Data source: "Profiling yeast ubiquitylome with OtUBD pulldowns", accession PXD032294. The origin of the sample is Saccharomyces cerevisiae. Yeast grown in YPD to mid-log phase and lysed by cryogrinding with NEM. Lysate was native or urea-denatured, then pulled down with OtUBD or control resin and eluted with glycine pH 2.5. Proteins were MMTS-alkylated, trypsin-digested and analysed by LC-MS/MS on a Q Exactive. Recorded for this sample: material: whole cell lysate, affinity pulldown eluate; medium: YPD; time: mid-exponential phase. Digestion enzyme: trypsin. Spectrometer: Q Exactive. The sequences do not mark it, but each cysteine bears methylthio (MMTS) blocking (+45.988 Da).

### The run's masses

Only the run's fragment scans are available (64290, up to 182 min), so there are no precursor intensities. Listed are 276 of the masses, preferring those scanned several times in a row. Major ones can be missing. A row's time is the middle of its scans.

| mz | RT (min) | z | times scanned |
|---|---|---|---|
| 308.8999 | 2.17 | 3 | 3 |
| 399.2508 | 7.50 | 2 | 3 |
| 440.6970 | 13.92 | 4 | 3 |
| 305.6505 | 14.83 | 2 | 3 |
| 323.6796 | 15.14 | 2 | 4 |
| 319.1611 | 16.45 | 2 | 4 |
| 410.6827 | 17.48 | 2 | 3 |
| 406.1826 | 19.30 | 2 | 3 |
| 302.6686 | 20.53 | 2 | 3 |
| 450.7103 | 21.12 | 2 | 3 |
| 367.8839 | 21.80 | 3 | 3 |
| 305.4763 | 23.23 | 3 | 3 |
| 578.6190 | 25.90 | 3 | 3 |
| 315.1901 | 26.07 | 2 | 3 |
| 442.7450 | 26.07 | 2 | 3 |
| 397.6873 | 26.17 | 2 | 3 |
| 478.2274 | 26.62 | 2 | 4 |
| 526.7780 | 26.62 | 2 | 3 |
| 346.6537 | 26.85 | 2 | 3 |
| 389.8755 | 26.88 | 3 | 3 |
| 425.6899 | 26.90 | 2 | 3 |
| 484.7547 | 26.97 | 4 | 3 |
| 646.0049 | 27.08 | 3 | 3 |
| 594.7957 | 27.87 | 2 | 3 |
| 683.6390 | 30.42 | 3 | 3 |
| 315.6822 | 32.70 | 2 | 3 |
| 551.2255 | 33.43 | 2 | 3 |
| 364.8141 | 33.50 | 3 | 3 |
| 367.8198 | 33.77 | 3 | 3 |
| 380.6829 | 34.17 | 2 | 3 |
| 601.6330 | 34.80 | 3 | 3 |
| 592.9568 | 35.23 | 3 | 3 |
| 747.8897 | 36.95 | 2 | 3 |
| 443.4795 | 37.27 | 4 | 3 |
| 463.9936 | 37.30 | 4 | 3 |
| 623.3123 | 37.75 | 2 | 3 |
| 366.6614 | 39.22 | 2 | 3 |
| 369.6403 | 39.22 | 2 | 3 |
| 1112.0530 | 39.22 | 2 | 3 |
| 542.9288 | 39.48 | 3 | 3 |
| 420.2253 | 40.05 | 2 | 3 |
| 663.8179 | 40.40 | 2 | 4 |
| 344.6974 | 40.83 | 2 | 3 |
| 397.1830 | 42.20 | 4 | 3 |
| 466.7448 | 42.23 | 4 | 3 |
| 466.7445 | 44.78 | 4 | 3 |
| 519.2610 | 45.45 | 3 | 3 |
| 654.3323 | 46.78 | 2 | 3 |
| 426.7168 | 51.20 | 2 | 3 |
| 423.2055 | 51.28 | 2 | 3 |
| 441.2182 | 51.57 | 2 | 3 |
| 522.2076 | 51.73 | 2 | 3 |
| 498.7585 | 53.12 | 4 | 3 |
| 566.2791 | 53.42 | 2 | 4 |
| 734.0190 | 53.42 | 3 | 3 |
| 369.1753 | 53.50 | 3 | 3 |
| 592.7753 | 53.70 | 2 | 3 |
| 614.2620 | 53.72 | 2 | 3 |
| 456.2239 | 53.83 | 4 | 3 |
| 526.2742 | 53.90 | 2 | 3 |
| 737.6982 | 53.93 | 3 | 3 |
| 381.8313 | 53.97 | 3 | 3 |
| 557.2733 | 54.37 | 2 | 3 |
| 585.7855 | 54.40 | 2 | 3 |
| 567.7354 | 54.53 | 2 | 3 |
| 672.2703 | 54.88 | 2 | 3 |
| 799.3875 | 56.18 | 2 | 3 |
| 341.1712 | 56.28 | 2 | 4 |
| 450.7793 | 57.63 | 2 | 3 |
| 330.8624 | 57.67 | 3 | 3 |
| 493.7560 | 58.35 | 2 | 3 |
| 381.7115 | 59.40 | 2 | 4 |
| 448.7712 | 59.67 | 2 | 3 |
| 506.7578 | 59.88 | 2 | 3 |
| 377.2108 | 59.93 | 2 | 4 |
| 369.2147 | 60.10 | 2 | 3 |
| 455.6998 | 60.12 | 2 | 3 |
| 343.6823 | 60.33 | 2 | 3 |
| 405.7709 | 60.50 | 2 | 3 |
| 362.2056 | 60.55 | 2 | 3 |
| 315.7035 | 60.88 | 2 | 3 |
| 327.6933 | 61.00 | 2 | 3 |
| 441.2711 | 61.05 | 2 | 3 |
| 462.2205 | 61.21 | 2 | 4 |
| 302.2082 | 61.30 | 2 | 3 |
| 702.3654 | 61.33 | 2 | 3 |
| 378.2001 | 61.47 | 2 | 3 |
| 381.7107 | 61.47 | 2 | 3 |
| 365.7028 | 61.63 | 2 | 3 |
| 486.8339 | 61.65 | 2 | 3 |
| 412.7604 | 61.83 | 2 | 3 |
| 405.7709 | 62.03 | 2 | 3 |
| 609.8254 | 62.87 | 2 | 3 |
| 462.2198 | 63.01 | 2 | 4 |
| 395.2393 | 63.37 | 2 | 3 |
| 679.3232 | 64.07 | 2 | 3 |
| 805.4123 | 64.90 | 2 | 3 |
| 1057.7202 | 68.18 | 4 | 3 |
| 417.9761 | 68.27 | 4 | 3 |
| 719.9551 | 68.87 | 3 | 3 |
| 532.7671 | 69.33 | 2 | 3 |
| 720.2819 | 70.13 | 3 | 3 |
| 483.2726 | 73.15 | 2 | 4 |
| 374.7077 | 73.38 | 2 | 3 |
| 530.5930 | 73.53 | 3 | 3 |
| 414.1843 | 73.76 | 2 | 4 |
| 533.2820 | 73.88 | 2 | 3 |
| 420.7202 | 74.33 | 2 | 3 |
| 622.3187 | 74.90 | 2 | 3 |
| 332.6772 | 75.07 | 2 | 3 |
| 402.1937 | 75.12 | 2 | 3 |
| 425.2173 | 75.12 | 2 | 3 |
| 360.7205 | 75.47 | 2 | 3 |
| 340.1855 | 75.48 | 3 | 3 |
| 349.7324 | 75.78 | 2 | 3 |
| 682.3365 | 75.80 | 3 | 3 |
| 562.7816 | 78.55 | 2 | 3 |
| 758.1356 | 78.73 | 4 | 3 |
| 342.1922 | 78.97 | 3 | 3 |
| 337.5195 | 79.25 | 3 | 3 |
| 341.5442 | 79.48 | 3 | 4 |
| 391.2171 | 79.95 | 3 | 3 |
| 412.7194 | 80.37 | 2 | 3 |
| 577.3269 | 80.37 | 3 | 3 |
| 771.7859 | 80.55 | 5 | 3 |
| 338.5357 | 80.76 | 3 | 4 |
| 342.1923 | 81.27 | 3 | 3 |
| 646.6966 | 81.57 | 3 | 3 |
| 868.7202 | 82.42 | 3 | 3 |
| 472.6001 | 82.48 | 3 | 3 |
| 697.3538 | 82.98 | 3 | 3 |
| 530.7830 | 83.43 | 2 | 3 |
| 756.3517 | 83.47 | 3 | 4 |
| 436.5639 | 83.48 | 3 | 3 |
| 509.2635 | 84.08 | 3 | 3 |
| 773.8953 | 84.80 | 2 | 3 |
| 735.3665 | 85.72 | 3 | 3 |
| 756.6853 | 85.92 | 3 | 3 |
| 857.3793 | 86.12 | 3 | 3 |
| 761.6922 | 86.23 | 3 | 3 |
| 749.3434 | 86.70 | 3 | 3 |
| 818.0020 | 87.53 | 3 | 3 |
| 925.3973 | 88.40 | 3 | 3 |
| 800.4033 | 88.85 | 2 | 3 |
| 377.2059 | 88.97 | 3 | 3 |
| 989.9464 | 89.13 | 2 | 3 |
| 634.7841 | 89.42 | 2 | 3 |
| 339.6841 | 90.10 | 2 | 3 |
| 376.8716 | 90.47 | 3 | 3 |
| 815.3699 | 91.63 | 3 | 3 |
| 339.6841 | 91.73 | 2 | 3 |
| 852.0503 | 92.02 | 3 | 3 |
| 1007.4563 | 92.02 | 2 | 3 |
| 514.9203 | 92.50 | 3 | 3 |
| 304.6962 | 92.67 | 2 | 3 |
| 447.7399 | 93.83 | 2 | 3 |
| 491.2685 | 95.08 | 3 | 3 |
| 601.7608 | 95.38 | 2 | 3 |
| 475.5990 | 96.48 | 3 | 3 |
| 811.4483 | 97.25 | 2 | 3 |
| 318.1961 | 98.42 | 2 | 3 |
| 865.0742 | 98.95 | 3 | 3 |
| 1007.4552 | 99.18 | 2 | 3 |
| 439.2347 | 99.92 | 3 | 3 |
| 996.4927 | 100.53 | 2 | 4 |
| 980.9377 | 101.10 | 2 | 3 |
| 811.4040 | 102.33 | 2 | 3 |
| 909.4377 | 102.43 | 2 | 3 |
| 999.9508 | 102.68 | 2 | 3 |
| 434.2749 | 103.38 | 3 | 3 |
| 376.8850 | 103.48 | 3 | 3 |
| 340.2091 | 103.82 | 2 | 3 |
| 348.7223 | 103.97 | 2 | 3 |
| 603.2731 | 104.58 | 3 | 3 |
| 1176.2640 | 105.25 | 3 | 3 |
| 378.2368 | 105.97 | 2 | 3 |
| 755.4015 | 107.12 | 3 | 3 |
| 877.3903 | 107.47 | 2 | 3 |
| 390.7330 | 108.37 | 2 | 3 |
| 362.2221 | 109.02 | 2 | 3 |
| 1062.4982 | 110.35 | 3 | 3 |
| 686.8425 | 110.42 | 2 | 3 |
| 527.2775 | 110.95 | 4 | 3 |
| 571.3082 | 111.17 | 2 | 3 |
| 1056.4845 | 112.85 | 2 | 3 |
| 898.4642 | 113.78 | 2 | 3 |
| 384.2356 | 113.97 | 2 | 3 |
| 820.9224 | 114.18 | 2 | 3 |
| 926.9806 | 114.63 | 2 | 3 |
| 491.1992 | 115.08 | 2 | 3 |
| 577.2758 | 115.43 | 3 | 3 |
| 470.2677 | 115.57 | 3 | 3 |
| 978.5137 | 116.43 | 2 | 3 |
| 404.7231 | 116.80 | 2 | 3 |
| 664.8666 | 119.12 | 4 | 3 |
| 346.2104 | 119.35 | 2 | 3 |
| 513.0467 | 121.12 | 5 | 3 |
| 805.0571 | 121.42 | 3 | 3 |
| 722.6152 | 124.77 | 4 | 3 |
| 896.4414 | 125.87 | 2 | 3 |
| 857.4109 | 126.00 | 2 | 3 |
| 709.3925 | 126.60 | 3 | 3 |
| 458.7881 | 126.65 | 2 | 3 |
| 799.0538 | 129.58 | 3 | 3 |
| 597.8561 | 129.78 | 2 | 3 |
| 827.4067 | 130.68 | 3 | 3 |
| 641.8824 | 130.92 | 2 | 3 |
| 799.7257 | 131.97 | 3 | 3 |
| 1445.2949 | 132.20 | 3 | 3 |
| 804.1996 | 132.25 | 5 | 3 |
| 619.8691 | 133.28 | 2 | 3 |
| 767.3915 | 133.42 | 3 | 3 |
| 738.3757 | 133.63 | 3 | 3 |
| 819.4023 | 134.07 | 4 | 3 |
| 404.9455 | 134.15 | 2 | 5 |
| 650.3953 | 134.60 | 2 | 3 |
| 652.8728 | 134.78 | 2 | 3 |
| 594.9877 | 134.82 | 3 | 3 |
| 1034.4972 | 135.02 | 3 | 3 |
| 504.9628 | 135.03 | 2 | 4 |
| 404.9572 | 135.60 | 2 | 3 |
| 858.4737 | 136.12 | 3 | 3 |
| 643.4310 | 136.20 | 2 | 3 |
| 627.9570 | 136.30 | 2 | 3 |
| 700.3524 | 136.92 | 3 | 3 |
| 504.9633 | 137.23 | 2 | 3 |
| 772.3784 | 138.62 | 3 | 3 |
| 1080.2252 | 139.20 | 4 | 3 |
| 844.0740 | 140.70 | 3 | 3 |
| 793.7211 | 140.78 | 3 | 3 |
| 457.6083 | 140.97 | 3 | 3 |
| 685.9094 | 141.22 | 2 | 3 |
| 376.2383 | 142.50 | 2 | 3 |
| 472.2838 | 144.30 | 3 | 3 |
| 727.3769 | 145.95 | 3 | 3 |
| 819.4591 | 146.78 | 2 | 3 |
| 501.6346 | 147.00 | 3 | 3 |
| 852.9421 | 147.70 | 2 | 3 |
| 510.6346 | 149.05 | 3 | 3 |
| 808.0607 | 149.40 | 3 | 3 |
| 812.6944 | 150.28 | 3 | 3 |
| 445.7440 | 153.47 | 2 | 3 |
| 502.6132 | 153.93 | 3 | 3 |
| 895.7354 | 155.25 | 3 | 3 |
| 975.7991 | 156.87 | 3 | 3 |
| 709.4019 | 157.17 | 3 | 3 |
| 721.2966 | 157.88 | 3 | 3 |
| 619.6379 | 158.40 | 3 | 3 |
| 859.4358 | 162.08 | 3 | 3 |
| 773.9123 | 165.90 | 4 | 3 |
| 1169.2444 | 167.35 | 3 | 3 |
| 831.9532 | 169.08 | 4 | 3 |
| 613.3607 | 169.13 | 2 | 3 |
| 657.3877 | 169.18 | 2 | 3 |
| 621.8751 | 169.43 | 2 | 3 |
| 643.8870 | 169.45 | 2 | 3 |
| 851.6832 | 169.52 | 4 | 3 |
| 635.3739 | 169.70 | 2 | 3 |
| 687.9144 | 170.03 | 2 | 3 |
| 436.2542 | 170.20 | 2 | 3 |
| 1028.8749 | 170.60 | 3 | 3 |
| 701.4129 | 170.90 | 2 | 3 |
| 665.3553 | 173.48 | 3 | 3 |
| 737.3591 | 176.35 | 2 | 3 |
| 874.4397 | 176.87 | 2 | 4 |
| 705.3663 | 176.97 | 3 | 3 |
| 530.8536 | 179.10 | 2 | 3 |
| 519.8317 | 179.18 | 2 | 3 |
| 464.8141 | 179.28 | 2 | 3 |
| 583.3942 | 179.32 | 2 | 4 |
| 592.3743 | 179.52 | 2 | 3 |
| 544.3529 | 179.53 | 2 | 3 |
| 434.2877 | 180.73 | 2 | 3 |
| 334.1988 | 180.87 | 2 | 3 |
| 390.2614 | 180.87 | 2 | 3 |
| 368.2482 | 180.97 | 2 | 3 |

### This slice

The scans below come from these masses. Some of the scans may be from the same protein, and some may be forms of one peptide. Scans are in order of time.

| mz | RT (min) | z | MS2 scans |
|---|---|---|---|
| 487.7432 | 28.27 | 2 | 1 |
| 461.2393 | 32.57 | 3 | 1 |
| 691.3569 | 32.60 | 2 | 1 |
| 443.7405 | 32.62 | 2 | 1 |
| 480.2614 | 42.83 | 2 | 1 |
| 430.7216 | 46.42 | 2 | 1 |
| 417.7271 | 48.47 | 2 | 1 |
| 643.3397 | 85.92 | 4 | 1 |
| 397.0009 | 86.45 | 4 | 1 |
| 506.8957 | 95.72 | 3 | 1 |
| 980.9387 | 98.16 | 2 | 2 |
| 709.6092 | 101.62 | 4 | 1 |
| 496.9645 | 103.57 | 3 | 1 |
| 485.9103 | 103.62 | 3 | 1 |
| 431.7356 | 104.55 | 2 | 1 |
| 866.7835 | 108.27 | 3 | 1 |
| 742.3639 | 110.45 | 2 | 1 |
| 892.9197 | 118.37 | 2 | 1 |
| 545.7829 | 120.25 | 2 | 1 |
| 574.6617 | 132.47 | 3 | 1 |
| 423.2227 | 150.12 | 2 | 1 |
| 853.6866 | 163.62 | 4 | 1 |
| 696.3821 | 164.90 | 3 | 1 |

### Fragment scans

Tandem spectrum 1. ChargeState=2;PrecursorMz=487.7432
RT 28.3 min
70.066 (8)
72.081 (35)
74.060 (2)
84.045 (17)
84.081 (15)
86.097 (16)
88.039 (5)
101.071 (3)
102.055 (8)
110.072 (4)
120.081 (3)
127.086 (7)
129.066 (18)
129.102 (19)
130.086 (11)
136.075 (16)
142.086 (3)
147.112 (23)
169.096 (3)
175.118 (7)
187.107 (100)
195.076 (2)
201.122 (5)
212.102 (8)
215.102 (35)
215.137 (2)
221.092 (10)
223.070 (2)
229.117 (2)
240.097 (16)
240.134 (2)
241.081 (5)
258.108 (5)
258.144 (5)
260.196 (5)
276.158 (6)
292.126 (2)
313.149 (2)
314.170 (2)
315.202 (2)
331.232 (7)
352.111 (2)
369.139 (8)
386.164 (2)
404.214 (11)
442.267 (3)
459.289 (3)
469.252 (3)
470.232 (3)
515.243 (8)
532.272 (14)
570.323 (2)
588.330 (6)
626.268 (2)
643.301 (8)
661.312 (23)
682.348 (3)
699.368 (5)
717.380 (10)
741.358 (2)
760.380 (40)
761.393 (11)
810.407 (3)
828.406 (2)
Annotated peaks: a_2 = 187.11, y_7 = 760.38, b_2 = 215.10, immonium V = 72.08, y_1 = 147.11, y_6 = 661.31, y_1-H2O = 129.10, int(GA) = 129.07, immonium E-H2O = 84.05, int(EQ-H2O) = 240.10, immonium K-NH3 = 84.08, y_5 = 532.27, y_4 = 404.21, y_1-NH3 = 130.09, immonium E = 102.06, y_6-H2O = 643.30, y_5-NH3 = 515.24, y_2 = 276.16, int(EQ) = 258.11, int(VE-CO) = 201.12, y_2-H2O = 258.14, a_1 = 88.04, immonium Q = 101.07, int(VE) = 229.12, b_3 = 314.17, int(EQGA) = 386.16
Proposed sequence: DVVEQGAEK
Confidence: 98%
Protein: ADP-ribosylation factor GTPase-activating protein GLO3 (GLO3, P38682)

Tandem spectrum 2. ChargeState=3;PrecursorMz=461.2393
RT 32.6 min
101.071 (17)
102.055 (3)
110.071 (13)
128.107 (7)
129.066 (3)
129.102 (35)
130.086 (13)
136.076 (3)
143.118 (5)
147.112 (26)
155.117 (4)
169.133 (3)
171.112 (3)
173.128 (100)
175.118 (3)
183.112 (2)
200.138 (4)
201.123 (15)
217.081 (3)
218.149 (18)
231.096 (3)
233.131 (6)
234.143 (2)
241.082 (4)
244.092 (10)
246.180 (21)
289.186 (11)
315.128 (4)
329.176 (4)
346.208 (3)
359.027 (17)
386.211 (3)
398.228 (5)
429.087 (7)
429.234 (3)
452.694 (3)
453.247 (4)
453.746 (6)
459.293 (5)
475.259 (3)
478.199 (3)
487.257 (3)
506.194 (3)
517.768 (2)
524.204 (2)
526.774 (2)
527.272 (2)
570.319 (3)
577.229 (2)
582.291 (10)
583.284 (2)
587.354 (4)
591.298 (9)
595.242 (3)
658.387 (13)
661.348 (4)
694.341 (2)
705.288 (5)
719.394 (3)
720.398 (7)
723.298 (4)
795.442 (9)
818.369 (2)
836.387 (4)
Annotated peaks: a_2 = 173.13, y_1-H2O = 129.10, y_1 = 147.11, y_2 = 218.15, immonium Q = 101.07, b_2 = 201.12, y_1-NH3 = 130.09, immonium H = 110.07, y_6 = 658.39, y_10-H2O^2+ = 582.29, y_10^2+ = 591.30, y_7 = 795.44, y_8-NH3^2+ = 453.75, y_4 = 459.29, y_7^2+ = 398.23, y_2-H2O = 200.14, y_5 = 587.35, y_3 = 346.21, y_5-NH3 = 570.32, immonium E = 102.06, y_9-H2O^2+ = 517.77, y_9^2+ M+1 = 527.27, y_9^2+ = 526.77, b_2-H2O = 183.11
Proposed sequence: TVEEQHAQLQAK
Confidence: 99%
Protein: EH domain-containing and endocytosis protein 1 (EDE1, P34216)

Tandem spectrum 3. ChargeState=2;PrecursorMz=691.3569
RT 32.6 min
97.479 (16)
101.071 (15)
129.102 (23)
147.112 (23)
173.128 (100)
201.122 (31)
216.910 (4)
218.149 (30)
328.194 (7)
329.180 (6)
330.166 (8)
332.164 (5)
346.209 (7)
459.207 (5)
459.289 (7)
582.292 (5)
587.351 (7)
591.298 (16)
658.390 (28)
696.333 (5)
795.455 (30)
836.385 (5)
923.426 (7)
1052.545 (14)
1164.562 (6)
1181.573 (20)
The same neutral mass as scan 2, in a different charge state and at about the same time. Recurring here: that scan's y_1, y_2, y_3, y_4, y_5, y_6, y_7 and y_10^2+.
Annotated peaks: a_2 = 173.13, b_2 = 201.12, y_7 = 795.46, y_2 = 218.15, y_6 = 658.39, y_1 = 147.11, y_1-H2O = 129.10, y_10 = 1181.57, y_10^2+ = 591.30, immonium Q = 101.07, y_9 = 1052.55, b_3 = 330.17, y_5 = 587.35, y_4 = 459.29, b_8 = 923.43, y_3 = 346.21, b_10 = 1164.56, y_3-NH3 = 329.18, b_4 = 459.21, y_10-H2O^2+ = 582.29
Proposed sequence: TVEEQHAQLQAK
Confidence: 99%
Protein: EH domain-containing and endocytosis protein 1 (EDE1, P34216)

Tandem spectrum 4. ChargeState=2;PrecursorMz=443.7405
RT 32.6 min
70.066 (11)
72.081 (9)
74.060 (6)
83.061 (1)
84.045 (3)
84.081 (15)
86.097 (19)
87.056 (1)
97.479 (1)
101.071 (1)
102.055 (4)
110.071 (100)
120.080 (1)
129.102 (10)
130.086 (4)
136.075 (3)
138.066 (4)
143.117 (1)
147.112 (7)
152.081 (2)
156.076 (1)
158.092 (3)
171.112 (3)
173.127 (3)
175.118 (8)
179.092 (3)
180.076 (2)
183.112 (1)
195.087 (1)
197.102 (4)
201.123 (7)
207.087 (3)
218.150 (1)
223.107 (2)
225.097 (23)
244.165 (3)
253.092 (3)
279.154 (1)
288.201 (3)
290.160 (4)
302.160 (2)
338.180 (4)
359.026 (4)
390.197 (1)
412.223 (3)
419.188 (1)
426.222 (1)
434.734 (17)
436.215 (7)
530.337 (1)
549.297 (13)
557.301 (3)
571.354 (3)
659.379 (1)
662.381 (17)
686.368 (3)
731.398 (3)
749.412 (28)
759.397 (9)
Annotated peaks: immonium H = 110.07, y_7 = 749.41, b_2 = 225.10, immonium L/I = 86.10, y_6 = 662.38, precursor-H2O^2+ = 434.73, y_5 = 549.30, y_1 = 175.12, int(SI) = 201.12, y_4 = 436.22, a_2 = 197.10, b_3 = 338.18, y_7-H2O = 731.40, int(SI-CO) = 173.13, b_2-H2O = 207.09, y_1-NH3 = 158.09, y_4-NH3 = 419.19, int(SI-H2O) = 183.11
Proposed sequence: HSILSSSR
Confidence: 99%
Protein: ADP-ribosylation factor GTPase-activating protein GLO3 (GLO3, P38682)

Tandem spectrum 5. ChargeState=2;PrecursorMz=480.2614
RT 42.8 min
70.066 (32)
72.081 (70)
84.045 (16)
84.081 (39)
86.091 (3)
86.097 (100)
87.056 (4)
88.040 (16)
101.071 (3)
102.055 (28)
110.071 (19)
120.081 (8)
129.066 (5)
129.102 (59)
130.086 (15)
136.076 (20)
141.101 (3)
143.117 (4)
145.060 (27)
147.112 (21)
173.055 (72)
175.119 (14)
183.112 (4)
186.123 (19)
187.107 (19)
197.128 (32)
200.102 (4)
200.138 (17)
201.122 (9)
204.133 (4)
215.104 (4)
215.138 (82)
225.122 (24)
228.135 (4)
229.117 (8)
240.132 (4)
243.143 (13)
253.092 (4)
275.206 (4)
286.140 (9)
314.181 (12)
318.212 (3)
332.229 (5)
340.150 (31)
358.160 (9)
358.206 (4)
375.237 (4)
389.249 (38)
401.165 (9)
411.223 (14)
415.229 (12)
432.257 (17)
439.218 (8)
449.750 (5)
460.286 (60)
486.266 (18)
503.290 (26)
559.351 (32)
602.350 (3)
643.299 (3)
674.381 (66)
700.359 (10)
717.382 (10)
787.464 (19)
Annotated peaks: y_1-H2O = 129.10, immonium K-NH3 = 84.08, immonium P = 70.07, immonium E = 102.06, y_1 = 147.11, immonium E-H2O = 84.05, immonium D = 88.04, y_1-NH3 = 130.09, b_2 = 243.14, y_6 = 717.38, y_6-NH3 = 700.36, immonium N = 87.06, y_2 = 275.21, y_5 = 602.35
Proposed sequence: KNDETPKK
Confidence: 25%
Protein: Pachytene arrest protein SAE3 (SAE3, P89114), if the peptide is right

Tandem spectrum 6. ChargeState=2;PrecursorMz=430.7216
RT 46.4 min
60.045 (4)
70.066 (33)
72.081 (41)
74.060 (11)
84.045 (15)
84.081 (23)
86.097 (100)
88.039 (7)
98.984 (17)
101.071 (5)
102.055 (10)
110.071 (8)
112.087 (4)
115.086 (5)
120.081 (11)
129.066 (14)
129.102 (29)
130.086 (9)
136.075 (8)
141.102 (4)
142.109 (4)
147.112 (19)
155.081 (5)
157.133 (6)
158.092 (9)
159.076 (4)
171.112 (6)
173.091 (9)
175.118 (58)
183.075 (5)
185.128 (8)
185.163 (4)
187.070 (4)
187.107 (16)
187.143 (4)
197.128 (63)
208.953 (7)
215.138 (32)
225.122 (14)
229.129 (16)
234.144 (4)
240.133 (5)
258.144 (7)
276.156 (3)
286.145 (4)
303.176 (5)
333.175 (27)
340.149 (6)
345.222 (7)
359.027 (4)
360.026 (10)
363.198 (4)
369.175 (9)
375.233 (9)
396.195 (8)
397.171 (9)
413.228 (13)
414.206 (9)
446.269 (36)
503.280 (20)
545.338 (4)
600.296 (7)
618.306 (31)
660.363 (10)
Annotated peaks: immonium L/I = 86.10, a_2 = 215.14, y_6 = 618.31, y_1-H2O = 129.10, y_3 = 333.18, immonium K-NH3 = 84.08, y_5 = 503.28, y_1 = 147.11, immonium E-H2O = 84.05, b_2-H2O = 225.12, a_1 = 102.06, y_1-NH3 = 130.09, b_4-H2O = 397.17, y_2-H2O = 258.14, immonium D = 88.04, y_6-H2O = 600.30, b_3-H2O = 340.15, y_2 = 276.16
Proposed sequence: EIDGLGEK
Confidence: 99%
Protein: EH domain-containing and endocytosis protein 1 (EDE1, P34216)

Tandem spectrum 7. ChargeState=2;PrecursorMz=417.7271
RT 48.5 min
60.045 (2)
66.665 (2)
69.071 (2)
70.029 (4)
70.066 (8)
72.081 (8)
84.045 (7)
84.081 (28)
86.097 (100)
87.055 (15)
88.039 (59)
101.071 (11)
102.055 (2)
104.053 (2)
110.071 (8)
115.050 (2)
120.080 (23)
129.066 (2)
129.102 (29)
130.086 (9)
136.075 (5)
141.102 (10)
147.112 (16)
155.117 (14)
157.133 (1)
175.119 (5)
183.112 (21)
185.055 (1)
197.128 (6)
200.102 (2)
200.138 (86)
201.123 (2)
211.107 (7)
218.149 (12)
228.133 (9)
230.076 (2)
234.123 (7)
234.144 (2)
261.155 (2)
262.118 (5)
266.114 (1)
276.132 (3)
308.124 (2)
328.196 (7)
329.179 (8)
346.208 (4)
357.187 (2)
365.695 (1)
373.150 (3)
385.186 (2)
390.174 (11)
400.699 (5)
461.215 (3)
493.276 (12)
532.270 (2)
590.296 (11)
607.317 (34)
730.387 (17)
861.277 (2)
Annotated peaks: immonium L/I = 86.10, a_2 = 200.14, y_5 = 607.32, y_1-H2O = 129.10, immonium K-NH3 = 84.08, immonium F = 120.08, y_1 = 147.11, a_1 = 87.06, y_2 = 218.15, y_4 = 493.28, y_5-NH3 = 590.30, immonium Q = 101.07, int(NFQ) = 390.17, b_2 = 228.13, y_1-NH3 = 130.09, y_3-NH3 = 329.18, immonium Q-NH3 = 84.05, int(NF-CO) = 234.12, b_2-NH3 = 211.11, y_3-H2O = 328.20, int(NF) = 262.12, y_3 = 346.21, int(FQ) = 276.13, int(NFQA) = 461.22, y_2-NH3 = 201.12, int(QA) = 200.10
Proposed sequence: NINFQAK
Confidence: 99%
Protein: Metal resistance protein YCF1 (YCF1, P39109)

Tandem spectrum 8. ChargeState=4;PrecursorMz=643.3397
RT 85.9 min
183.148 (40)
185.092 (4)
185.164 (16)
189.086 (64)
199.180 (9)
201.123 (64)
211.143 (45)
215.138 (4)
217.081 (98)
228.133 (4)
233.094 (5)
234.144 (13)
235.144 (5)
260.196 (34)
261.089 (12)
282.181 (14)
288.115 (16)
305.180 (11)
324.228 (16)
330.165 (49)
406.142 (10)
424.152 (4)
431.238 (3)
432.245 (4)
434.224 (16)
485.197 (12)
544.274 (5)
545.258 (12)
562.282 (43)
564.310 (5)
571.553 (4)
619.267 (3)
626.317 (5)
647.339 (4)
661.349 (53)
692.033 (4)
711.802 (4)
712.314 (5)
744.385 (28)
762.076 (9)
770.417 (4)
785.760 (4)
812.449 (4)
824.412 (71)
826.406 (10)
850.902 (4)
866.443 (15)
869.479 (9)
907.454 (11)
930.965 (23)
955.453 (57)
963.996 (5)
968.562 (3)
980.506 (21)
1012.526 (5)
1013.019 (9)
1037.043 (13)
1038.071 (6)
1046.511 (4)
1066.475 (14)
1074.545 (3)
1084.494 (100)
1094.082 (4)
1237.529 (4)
Annotated peaks: b_2 = 217.08, a_2 = 189.09, y_2 = 260.20, y_7 = 744.39, y_16^2+ = 930.97, y_17^2+ = 980.51, b_3 = 288.12, int(PLI) = 324.23, y_15^2+ = 866.44, int(APL) = 282.18, y_18^2+ = 1037.04, int(PSQGD) = 485.20, y_6 = 647.34, y_4 = 432.25
Proposed sequence: SEAPLIVEGHRPPKEWPSQGDIK
Confidence: 90%
Protein: Metal resistance protein YCF1 (YCF1, P39109)

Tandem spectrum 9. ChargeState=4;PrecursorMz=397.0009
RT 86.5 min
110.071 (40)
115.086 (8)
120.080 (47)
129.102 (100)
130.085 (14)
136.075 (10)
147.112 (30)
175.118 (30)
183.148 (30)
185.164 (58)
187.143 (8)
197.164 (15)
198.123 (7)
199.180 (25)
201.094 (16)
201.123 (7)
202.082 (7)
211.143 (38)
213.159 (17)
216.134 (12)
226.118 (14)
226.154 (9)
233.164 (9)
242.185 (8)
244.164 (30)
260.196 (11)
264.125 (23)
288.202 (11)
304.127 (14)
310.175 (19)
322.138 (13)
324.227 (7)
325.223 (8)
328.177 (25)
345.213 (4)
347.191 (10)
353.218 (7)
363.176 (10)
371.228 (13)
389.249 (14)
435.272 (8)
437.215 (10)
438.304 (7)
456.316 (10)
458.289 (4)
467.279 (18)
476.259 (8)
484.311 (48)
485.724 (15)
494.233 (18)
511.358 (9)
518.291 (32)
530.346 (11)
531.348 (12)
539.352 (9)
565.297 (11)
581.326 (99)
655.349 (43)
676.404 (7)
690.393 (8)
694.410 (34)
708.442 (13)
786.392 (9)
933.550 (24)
Annotated peaks: y_1-H2O = 129.10, immonium H = 110.07, y_2 = 244.16, y_1 = 147.11, y_8 = 933.55, y_8^2+ = 467.28, y_1-NH3 = 130.09, y_6 = 708.44, a_5 = 511.36, y_2-H2O = 226.15, b_5 = 539.35, b_2 = 201.12, y_3 = 345.21
Proposed sequence: ISKPIIPQHILTPK
Confidence: 99%
Protein: Nuclear fusion protein FUS1 (FUS1, P11710)
Probable second peptide in the scan: KLELINSMHETIR (4+), giving y_1 = 175.12, b_2 = 242.19, y_2 = 288.20, b_3 = 371.23, y_3 = 389.25, b_4 = 484.31, y_4 = 518.29, y_5 = 655.35, y_6 = 786.39

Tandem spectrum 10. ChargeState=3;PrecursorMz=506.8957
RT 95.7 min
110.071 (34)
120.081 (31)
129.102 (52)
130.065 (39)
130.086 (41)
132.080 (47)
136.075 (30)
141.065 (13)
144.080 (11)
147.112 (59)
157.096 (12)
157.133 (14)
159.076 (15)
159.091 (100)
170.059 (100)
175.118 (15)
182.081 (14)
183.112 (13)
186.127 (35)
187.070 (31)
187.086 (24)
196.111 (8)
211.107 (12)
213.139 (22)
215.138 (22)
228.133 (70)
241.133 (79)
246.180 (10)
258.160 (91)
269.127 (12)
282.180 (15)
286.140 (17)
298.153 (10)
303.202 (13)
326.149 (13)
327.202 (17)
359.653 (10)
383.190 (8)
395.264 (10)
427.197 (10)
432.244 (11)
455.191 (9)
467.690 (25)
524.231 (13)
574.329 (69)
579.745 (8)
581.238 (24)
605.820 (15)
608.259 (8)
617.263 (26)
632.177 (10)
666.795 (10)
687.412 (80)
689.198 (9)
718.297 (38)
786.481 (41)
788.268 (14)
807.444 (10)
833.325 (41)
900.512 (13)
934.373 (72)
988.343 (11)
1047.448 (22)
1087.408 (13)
Annotated peaks: immonium W = 159.09, a_2 = 258.16, y_8 = 934.37, y_1 = 147.11, y_1-H2O = 129.10, y_1-NH3 = 130.09, y_7 = 833.33, y_6 = 718.30, immonium H = 110.07, y_11^2+ = 617.26, y_8^2+ = 467.69, y_5 = 581.24, y_9 = 1047.45, int(VGE) = 286.14, y_9^2+ = 524.23, y_3 = 303.20, y_4 = 432.24, y_6^2+ = 359.65, y_12^2+ = 666.80, y_2 = 246.18, y_10-H2O^2+ = 579.75, y_11-H2O^2+ = 608.26
Proposed sequence: WVGEITDHCEGVK
Confidence: 99%
Protein: GTP-binding protein RHO3 (RHO3, Q00245)

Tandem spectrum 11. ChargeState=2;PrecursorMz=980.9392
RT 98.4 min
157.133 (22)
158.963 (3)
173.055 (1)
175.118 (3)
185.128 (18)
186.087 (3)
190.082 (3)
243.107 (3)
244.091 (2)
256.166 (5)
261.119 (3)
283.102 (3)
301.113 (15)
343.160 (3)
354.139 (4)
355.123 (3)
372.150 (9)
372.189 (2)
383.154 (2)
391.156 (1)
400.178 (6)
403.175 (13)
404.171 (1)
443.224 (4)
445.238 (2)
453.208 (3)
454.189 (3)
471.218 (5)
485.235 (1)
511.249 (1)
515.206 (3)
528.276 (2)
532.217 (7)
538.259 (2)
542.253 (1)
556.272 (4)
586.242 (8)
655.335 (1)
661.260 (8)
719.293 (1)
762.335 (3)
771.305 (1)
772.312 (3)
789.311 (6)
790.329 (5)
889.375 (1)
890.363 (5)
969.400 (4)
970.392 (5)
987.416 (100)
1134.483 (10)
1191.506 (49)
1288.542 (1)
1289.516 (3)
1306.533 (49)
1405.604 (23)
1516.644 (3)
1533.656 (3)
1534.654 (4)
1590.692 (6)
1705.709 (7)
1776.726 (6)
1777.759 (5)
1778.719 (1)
Annotated peaks: no ion series assigned
Proposed sequence: no peptide assigned

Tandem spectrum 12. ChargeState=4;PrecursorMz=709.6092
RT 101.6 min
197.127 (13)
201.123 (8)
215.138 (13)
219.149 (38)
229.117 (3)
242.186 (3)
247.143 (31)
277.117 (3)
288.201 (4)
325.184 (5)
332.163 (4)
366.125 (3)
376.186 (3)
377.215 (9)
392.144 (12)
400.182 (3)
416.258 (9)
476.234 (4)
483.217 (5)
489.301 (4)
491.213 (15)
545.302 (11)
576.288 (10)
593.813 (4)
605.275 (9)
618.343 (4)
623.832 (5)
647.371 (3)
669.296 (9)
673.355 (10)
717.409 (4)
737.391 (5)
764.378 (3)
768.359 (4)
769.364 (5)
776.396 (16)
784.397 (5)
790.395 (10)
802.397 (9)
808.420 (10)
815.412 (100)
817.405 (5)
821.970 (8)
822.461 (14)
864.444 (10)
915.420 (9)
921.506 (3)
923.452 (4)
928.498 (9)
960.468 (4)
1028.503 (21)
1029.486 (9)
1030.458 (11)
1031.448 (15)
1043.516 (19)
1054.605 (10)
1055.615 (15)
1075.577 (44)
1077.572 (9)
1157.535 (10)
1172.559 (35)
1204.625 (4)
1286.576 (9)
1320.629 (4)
Annotated peaks: y_20-H2O^2+ = 1172.56, y_8 = 1028.50, b_7 = 776.40, y_4 = 545.30, y_14^2+ = 864.44, y_5 = 673.36, y_9 = 1157.54, b_3 = 377.22, y_10 = 1286.58, y_6 = 802.40, y_3 = 416.26, y_6-H2O = 784.40, y_2 = 288.20, b_8 = 923.45, y_12^2+ = 764.38, int(PTSN) = 400.18
Proposed sequence: KFTPTSNFGQSIIKEEPEEQEQLR
Confidence: 99%
Protein: EH domain-containing and endocytosis protein 1 (EDE1, P34216)

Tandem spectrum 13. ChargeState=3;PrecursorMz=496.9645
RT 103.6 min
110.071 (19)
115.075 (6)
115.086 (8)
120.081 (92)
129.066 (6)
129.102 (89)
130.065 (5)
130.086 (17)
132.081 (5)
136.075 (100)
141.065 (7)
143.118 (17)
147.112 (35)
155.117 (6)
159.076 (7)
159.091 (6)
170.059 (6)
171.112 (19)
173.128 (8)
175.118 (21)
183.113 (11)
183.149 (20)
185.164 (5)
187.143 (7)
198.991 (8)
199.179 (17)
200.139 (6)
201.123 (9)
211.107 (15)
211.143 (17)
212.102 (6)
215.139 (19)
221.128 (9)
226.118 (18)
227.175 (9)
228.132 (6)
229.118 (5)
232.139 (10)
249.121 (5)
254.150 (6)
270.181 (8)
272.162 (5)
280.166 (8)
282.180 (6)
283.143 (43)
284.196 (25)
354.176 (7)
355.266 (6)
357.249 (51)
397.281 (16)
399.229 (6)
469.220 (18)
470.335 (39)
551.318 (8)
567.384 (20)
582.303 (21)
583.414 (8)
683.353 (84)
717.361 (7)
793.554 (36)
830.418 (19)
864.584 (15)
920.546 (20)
Annotated peaks: y_1-H2O = 129.10, y_3 = 357.25, y_4 = 470.34, y_1 = 147.11, y_5^2+ = 284.20, y_8 = 920.55, y_5 = 567.38, b_2 = 171.11, y_1-NH3 = 130.09, a_2 = 143.12, b_6-H2O = 551.32, int(PQQ) = 354.18, b_3-H2O = 254.15, b_3 = 272.16
Proposed sequence: VATPSIPQQPIPLK
Confidence: 99%
Protein: EH domain-containing and endocytosis protein 1 (EDE1, P34216)

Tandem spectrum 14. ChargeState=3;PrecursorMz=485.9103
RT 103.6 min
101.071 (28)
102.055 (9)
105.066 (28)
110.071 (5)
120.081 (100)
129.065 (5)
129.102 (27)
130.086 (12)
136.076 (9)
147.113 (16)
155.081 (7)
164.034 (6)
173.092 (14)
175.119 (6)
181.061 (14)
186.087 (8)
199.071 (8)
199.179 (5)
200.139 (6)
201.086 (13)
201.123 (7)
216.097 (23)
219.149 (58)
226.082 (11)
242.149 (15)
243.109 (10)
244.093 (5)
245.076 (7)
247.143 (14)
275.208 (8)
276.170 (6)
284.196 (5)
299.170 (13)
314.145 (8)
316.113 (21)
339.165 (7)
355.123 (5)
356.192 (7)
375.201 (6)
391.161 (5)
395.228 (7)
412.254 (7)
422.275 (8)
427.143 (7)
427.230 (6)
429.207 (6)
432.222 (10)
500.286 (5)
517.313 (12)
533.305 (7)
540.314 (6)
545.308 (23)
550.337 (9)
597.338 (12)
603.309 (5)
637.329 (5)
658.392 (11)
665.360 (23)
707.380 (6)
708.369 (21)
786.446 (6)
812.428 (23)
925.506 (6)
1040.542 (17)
Annotated peaks: immonium F = 120.08, immonium Q = 101.07, y_1-H2O = 129.10, y_6 = 812.43, y_5 = 665.36, b_2 = 216.10, int(AED) = 316.11, y_8 = 1040.54, y_1 = 147.11, y_1-NH3 = 130.09, y_4 = 550.34, immonium E = 102.06, y_3 = 422.28, b_2-NH3 = 199.07, y_2 = 275.21, y_4-NH3 = 533.31, y_7 = 925.51, int(FDQ) = 391.16
Proposed sequence: SQAEDLFDQFKK
Confidence: 99%
Protein: ADP-ribosylation factor GTPase-activating protein GLO3 (GLO3, P38682)

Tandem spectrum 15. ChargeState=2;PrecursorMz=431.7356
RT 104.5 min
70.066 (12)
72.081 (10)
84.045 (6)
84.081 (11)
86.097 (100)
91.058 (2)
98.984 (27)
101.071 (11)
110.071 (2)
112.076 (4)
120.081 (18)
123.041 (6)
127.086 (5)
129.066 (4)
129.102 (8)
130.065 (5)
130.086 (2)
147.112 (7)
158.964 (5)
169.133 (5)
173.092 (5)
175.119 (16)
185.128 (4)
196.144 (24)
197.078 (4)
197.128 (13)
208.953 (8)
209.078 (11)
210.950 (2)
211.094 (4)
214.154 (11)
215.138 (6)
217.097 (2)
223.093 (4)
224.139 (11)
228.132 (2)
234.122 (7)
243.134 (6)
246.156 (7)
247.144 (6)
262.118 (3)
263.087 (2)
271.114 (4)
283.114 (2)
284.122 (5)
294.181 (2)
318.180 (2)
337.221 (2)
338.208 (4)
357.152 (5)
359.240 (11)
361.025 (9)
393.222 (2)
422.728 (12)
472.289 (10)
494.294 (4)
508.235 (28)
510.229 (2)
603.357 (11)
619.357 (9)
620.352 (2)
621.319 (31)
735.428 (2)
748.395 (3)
Annotated peaks: immonium L/I = 86.10, y_5 = 621.32, y_4 = 508.24, y_1 = 175.12, precursor-H2O^2+ = 422.73, y_3 = 359.24, a_2 = 214.15, a_1 = 101.07, b_2-H2O = 224.14, y_2 = 246.16, immonium Q-NH3 = 84.05, int(LA) = 185.13, b_3-NH3 = 338.21, b_3-H2O = 337.22, int(LC) = 263.09
Proposed sequence: QLLCLAR
Confidence: 99%
Protein: Metal resistance protein YCF1 (YCF1, P39109) (or a close relative)

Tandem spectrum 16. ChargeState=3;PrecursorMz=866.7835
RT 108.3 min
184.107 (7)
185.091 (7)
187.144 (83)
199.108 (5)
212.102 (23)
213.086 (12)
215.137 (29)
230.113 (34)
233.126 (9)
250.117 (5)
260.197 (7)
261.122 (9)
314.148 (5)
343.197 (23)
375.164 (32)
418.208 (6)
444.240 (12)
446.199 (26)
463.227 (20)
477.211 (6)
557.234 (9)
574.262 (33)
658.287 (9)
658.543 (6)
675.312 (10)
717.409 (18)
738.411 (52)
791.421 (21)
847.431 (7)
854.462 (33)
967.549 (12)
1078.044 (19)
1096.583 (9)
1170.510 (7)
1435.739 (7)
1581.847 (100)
Annotated peaks: y_14 = 1581.85, a_2 = 187.14, int(QT) = 230.11, y_7 = 854.46, int(PYN) = 375.16, b_2 = 215.14, int(PYNA) = 446.20, b_3 = 343.20, int(QT-H2O) = 212.10, y_14^2+ = 791.42, y_19^2+ = 1078.04, y_6 = 717.41, b_4 = 444.24, y_8 = 967.55, y_9 = 1096.58, int(PY-CO) = 233.13, int(PY) = 261.12, y_2 = 260.20, int(TP) = 199.11
Proposed sequence: TLQTPYNAQPTSSLEIHTEQVIK
Confidence: 90%
Protein: EH domain-containing and endocytosis protein 1 (EDE1, P34216)

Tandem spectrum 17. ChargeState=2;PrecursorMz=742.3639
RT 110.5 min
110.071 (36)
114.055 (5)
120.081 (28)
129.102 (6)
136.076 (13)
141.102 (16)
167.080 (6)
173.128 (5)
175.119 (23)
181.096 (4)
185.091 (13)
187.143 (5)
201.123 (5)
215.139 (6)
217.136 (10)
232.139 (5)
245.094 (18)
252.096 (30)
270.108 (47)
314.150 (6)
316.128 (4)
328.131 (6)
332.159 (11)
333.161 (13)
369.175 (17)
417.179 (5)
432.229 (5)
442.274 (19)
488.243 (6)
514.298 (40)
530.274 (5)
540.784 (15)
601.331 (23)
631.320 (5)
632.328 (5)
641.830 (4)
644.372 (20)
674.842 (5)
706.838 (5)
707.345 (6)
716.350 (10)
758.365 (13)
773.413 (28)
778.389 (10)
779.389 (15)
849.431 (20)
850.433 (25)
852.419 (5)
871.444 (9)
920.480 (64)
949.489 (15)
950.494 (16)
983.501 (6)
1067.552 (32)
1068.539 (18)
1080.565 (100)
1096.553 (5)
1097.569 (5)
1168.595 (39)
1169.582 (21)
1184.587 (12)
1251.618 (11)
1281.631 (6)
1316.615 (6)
Annotated peaks: y_8 = 920.48, y_10 = 1168.60, y_9 = 1067.55, immonium F = 120.08, y_7 = 773.41, y_1 = 175.12, y_6 = 644.37, y_4 = 442.27, a_2 = 141.10, y_12^2+ M+1 = 707.35, b_4 = 417.18, y_12^2+ = 706.84, y_2 = 232.14, y_12-CH4SO^2+ = 674.84, b_3 = 316.13
Proposed sequence: APM(+15.99)TFFETTPIGR
Confidence: 95%
Protein: Metal resistance protein YCF1 (YCF1, P39109)

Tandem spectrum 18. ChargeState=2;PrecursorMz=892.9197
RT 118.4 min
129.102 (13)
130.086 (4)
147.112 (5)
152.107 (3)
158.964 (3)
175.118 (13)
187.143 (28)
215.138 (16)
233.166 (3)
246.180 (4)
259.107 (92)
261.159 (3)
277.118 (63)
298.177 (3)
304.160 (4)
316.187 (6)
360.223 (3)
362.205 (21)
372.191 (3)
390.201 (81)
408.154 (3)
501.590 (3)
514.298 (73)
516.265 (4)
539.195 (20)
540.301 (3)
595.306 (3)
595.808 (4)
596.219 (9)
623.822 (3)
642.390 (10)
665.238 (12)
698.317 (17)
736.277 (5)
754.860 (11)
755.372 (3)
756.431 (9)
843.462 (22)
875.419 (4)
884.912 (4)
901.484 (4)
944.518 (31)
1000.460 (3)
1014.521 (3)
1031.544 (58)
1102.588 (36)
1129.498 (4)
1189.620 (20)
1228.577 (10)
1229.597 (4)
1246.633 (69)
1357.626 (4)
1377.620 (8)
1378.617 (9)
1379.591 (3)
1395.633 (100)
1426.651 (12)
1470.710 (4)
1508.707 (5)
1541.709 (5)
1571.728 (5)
Annotated peaks: y_13 = 1395.63, b_2-H2O = 259.11, b_3 = 390.20, y_4 = 514.30, y_12 = 1246.63, b_2 = 277.12, y_9 = 1031.54, y_10 = 1102.59, y_8 = 944.52, y_7 = 843.46, a_3 = 362.21, y_11 = 1189.62, b_4 = 539.20, y_13^2+ = 698.32, y_1 = 175.12, b_6-H2O = 665.24, y_14^2+ = 754.86, y_5 = 642.39, y_6 = 756.43, b_5 = 596.22, y_13-NH3 = 1378.62, y_13-H2O = 1377.62, b_7-H2O = 736.28, y_14 = 1508.71, y_11^2+ M+1 = 595.81, y_2 = 304.16, y_12-NH3 = 1229.60, y_12^2+ = 623.82, y_9-NH3 = 1014.52, int(FL) = 261.16, y_11^2+ = 595.31, b_3-H2O = 372.19, int(FL-CO) = 233.17
Proposed sequence: (+42.01)-SFLCGSASTSNKPIER
Confidence: 99%
Protein: GTP-binding protein RHO3 (RHO3, Q00245)

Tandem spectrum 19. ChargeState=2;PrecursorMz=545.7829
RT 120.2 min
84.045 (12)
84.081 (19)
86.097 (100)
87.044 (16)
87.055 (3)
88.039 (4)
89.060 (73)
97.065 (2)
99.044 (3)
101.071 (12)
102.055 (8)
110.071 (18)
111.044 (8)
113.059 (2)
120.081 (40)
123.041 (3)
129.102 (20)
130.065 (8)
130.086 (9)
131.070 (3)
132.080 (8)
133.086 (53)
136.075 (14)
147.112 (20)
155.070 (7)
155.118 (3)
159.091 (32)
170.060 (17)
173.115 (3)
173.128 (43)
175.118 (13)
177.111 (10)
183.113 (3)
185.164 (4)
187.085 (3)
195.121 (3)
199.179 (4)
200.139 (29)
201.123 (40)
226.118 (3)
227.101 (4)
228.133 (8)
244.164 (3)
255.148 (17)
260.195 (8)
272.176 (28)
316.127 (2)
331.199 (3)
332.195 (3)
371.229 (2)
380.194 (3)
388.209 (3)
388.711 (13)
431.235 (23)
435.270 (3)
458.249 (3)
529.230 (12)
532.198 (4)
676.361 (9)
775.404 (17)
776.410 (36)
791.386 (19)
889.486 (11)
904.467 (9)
Annotated peaks: immonium L/I = 86.10, immonium W = 159.09, a_2 = 272.18, y_1-H2O = 129.10, y_1 = 147.11, y_6 = 791.39, immonium K-NH3 = 84.08, immonium E-H2O = 84.05, y_5 = 676.36, y_1-NH3 = 130.09, y_7 = 904.47, y_2 = 260.20, immonium E = 102.06, int(DTWE) = 532.20, immonium D = 88.04, y_3-H2O = 371.23
Proposed sequence: WIDTWEIK
Confidence: 99%
Protein: Uncharacterized protein YLR287C (YLR287C, Q05881)

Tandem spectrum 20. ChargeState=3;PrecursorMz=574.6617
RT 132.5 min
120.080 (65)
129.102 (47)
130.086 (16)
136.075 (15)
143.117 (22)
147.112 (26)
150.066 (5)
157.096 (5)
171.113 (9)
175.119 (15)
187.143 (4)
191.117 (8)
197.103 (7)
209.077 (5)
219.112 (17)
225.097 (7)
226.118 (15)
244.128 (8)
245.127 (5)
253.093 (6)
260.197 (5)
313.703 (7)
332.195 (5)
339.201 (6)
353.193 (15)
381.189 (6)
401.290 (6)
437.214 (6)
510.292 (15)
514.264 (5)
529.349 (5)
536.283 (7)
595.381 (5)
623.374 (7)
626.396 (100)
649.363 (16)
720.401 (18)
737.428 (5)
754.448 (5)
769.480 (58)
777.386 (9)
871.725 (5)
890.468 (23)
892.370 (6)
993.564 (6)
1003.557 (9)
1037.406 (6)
Annotated peaks: y_5 = 626.40, immonium F = 120.08, b_7 = 720.40, b_4^2+ = 219.11, b_6 = 649.36, y_1 = 175.12, int(QP) = 226.12, b_5 = 536.28, int(HD-CO) = 225.10, y_5^2+ = 313.70, int(HD) = 253.09, b_4 = 437.21, int(PQL) = 339.20, y_3 = 401.29, y_4 = 529.35, y_6 = 754.45, y_6-NH3 = 737.43, int(LAF) = 332.20
Proposed sequence: AIHDVLAFTQPQLLR
Confidence: 99%
Protein: Metal resistance protein YCF1 (YCF1, P39109)

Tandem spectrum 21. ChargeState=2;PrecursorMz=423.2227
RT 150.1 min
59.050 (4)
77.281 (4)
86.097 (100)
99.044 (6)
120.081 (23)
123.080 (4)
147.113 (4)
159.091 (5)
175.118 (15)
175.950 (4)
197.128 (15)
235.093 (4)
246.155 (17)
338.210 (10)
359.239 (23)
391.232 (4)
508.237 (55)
Against scan 15, this peptide measures about 17.03 Da lighter. Recurring here: that scan's y_1, y_2, y_3 and y_4.
Annotated peaks: immonium L/I = 86.10, y_4 = 508.24, y_3 = 359.24, y_2 = 246.16, y_1 = 175.12, a_2 = 197.13, b_3 = 338.21
Proposed sequence: (-17.03)-QLLCLAR
Confidence: 99%
Protein: Metal resistance protein YCF1 (YCF1, P39109) (or a close relative)

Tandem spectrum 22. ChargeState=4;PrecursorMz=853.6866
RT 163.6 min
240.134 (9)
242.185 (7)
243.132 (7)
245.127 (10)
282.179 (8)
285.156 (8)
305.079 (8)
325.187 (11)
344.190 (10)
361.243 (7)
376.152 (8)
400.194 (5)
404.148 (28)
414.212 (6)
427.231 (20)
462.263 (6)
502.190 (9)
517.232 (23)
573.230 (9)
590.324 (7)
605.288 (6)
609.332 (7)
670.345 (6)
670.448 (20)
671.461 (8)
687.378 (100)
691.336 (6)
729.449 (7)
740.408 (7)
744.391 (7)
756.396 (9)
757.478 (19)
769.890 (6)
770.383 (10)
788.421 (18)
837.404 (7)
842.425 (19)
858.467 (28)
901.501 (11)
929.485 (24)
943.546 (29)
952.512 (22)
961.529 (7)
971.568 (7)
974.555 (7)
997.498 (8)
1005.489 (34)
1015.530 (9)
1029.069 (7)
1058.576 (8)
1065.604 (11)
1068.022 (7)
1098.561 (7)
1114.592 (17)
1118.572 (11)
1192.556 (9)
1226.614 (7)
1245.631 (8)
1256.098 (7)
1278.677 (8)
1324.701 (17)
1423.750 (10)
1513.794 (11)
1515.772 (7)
Annotated peaks: y_18-NH3^2+ = 929.49, y_8 = 952.51, y_7^2+ = 427.23, y_21-H2O^2+ = 1114.59, y_9 = 1065.60, y_2-NH3 = 245.13, y_6 = 756.40, b_4-H2O = 502.19, b_5-H2O = 573.23, y_5 = 609.33, y_4 = 462.26
Proposed sequence: Q(+0.98)QFDAIFDSLDKQHAGSLSSAVLVPFFLSSR
Confidence: 25%
Close rivals: QQFDAIFDSLDKQHAGSLSSAVLVPFFLSSR at M+1, 20%; QQFDAIFDSLDKQ(+0.98)HAGSLSSAVLVPFFLSSR, 5%; QQ(+0.98)FDAIFDSLDKQHAGSLSSAVLVPFFLSSR, 5%
The 1 Da shift has two readings: isotope or deamidation.
Protein: EH domain-containing and endocytosis protein 1 (EDE1, P34216), if the peptide is right

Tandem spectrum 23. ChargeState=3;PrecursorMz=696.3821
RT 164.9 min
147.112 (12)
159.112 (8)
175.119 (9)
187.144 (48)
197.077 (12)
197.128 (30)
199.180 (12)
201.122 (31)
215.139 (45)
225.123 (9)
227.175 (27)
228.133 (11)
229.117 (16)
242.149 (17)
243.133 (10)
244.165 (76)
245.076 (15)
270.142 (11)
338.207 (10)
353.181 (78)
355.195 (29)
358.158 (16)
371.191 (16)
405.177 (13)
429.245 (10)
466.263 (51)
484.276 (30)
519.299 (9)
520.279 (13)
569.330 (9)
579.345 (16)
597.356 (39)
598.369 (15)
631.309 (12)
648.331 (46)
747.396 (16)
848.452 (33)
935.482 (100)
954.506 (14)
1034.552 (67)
Annotated peaks: y_8 = 935.48, b_3-H2O = 353.18, y_2 = 244.17, y_9 = 1034.55, b_4-H2O = 466.26, y_5 = 648.33, a_2 = 215.14, b_5 = 597.36, y_7 = 848.45, int(TV) = 201.12, b_4 = 484.28, y_3-H2O = 355.20, int(LL) = 227.18, int(IQ) = 242.15, int(LD) = 229.12, y_6 = 747.40, int(LDE) = 358.16, b_5-H2O = 579.35, b_3 = 371.19, int(DE) = 245.08, b_8 = 954.51, y_4 = 520.28, int(QFE) = 405.18, int(LL-CO) = 199.18, y_5-NH3 = 631.31, y_1 = 147.11, int(VQ) = 228.13, b_2 = 243.13, b_2-H2O = 225.12
Proposed sequence: EIQLLLDEVVSTVQFEPK
Confidence: 99%
Protein: Uncharacterized protein YLR287C (YLR287C, Q05881)

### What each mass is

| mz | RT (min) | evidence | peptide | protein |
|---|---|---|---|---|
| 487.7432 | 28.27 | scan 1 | DVVEQGAEK | GLO3 |
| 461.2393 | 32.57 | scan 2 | TVEEQHAQLQAK | EDE1 |
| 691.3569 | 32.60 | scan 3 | TVEEQHAQLQAK | EDE1 |
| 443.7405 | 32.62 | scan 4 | HSILSSSR | GLO3 |
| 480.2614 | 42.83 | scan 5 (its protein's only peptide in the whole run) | KNDETPKK (only a guess) | SAE3, if the peptide is right (rests on one peptide) |
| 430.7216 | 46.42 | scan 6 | EIDGLGEK | EDE1 |
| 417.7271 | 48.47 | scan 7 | NINFQAK | YCF1 |
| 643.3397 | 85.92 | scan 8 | SEAPLIVEGHRPPKEWPSQGDIK | YCF1 |
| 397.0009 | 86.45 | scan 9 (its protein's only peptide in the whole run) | ISKPIIPQHILTPK | FUS1 (rests on one peptide) |
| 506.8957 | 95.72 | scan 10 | WVGEITDHCEGVK | RHO3 |
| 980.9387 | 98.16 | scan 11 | unknown | - |
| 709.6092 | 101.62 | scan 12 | KFTPTSNFGQSIIKEEPEEQEQLR | EDE1 |
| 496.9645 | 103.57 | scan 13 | VATPSIPQQPIPLK | EDE1 |
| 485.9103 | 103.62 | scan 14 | SQAEDLFDQFKK | GLO3 |
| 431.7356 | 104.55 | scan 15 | QLLCLAR | YCF1 (or a close relative) |
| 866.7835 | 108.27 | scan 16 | TLQTPYNAQPTSSLEIHTEQVIK | EDE1 |
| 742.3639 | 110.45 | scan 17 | APM(+15.99)TFFETTPIGR | YCF1 |
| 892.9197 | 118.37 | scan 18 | (+42.01)-SFLCGSASTSNKPIER | RHO3 |
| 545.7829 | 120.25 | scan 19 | WIDTWEIK | YLR287C |
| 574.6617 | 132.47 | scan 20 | AIHDVLAFTQPQLLR | YCF1 |
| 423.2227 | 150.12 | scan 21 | (-17.03)-QLLCLAR | YCF1 (or a close relative) |
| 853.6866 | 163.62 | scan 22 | Q(+0.98)QFDAIFDSLDKQHAGSLSSAVLVPFFLSSR (only a guess) | EDE1, if the peptide is right |
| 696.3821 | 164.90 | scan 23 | EIQLLLDEVVSTVQFEPK | YLR287C |

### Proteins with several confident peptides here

- Scans 1, 4 and 14: 3 peptides of ADP-ribosylation factor GTPase-activating protein GLO3 (GLO3, P38682). These scans cover residues 236-243, 256-267 and 474-482 of its 493 residues.
- Scans 2, 3, 6, 12, 13 and 16: 5 peptides of EH domain-containing and endocytosis protein 1 (EDE1, P34216). These scans cover residues 485-508, 766-773, 790-801, 1150-1172 and 1305-1318 of its 1381 residues. Scan 22 may belong here too.
- Scans 7, 8, 15, 17, 20 and 21: 5 peptides of Metal resistance protein YCF1 (YCF1, P39109). These scans cover residues 295-309, 648-654, 1036-1048, 1251-1273 and 1416-1422 of its 1515 residues. 1 of the peptides could also come from a close relative.
- Scans 10 and 18: 2 peptides of GTP-binding protein RHO3 (RHO3, Q00245). These scans cover residues 2-17 and 110-122 of its 231 residues.
- Scans 19 and 23: 2 peptides of Uncharacterized protein YLR287C (YLR287C, Q05881). These scans cover residues 288-305 and 343-350 of its 355 residues.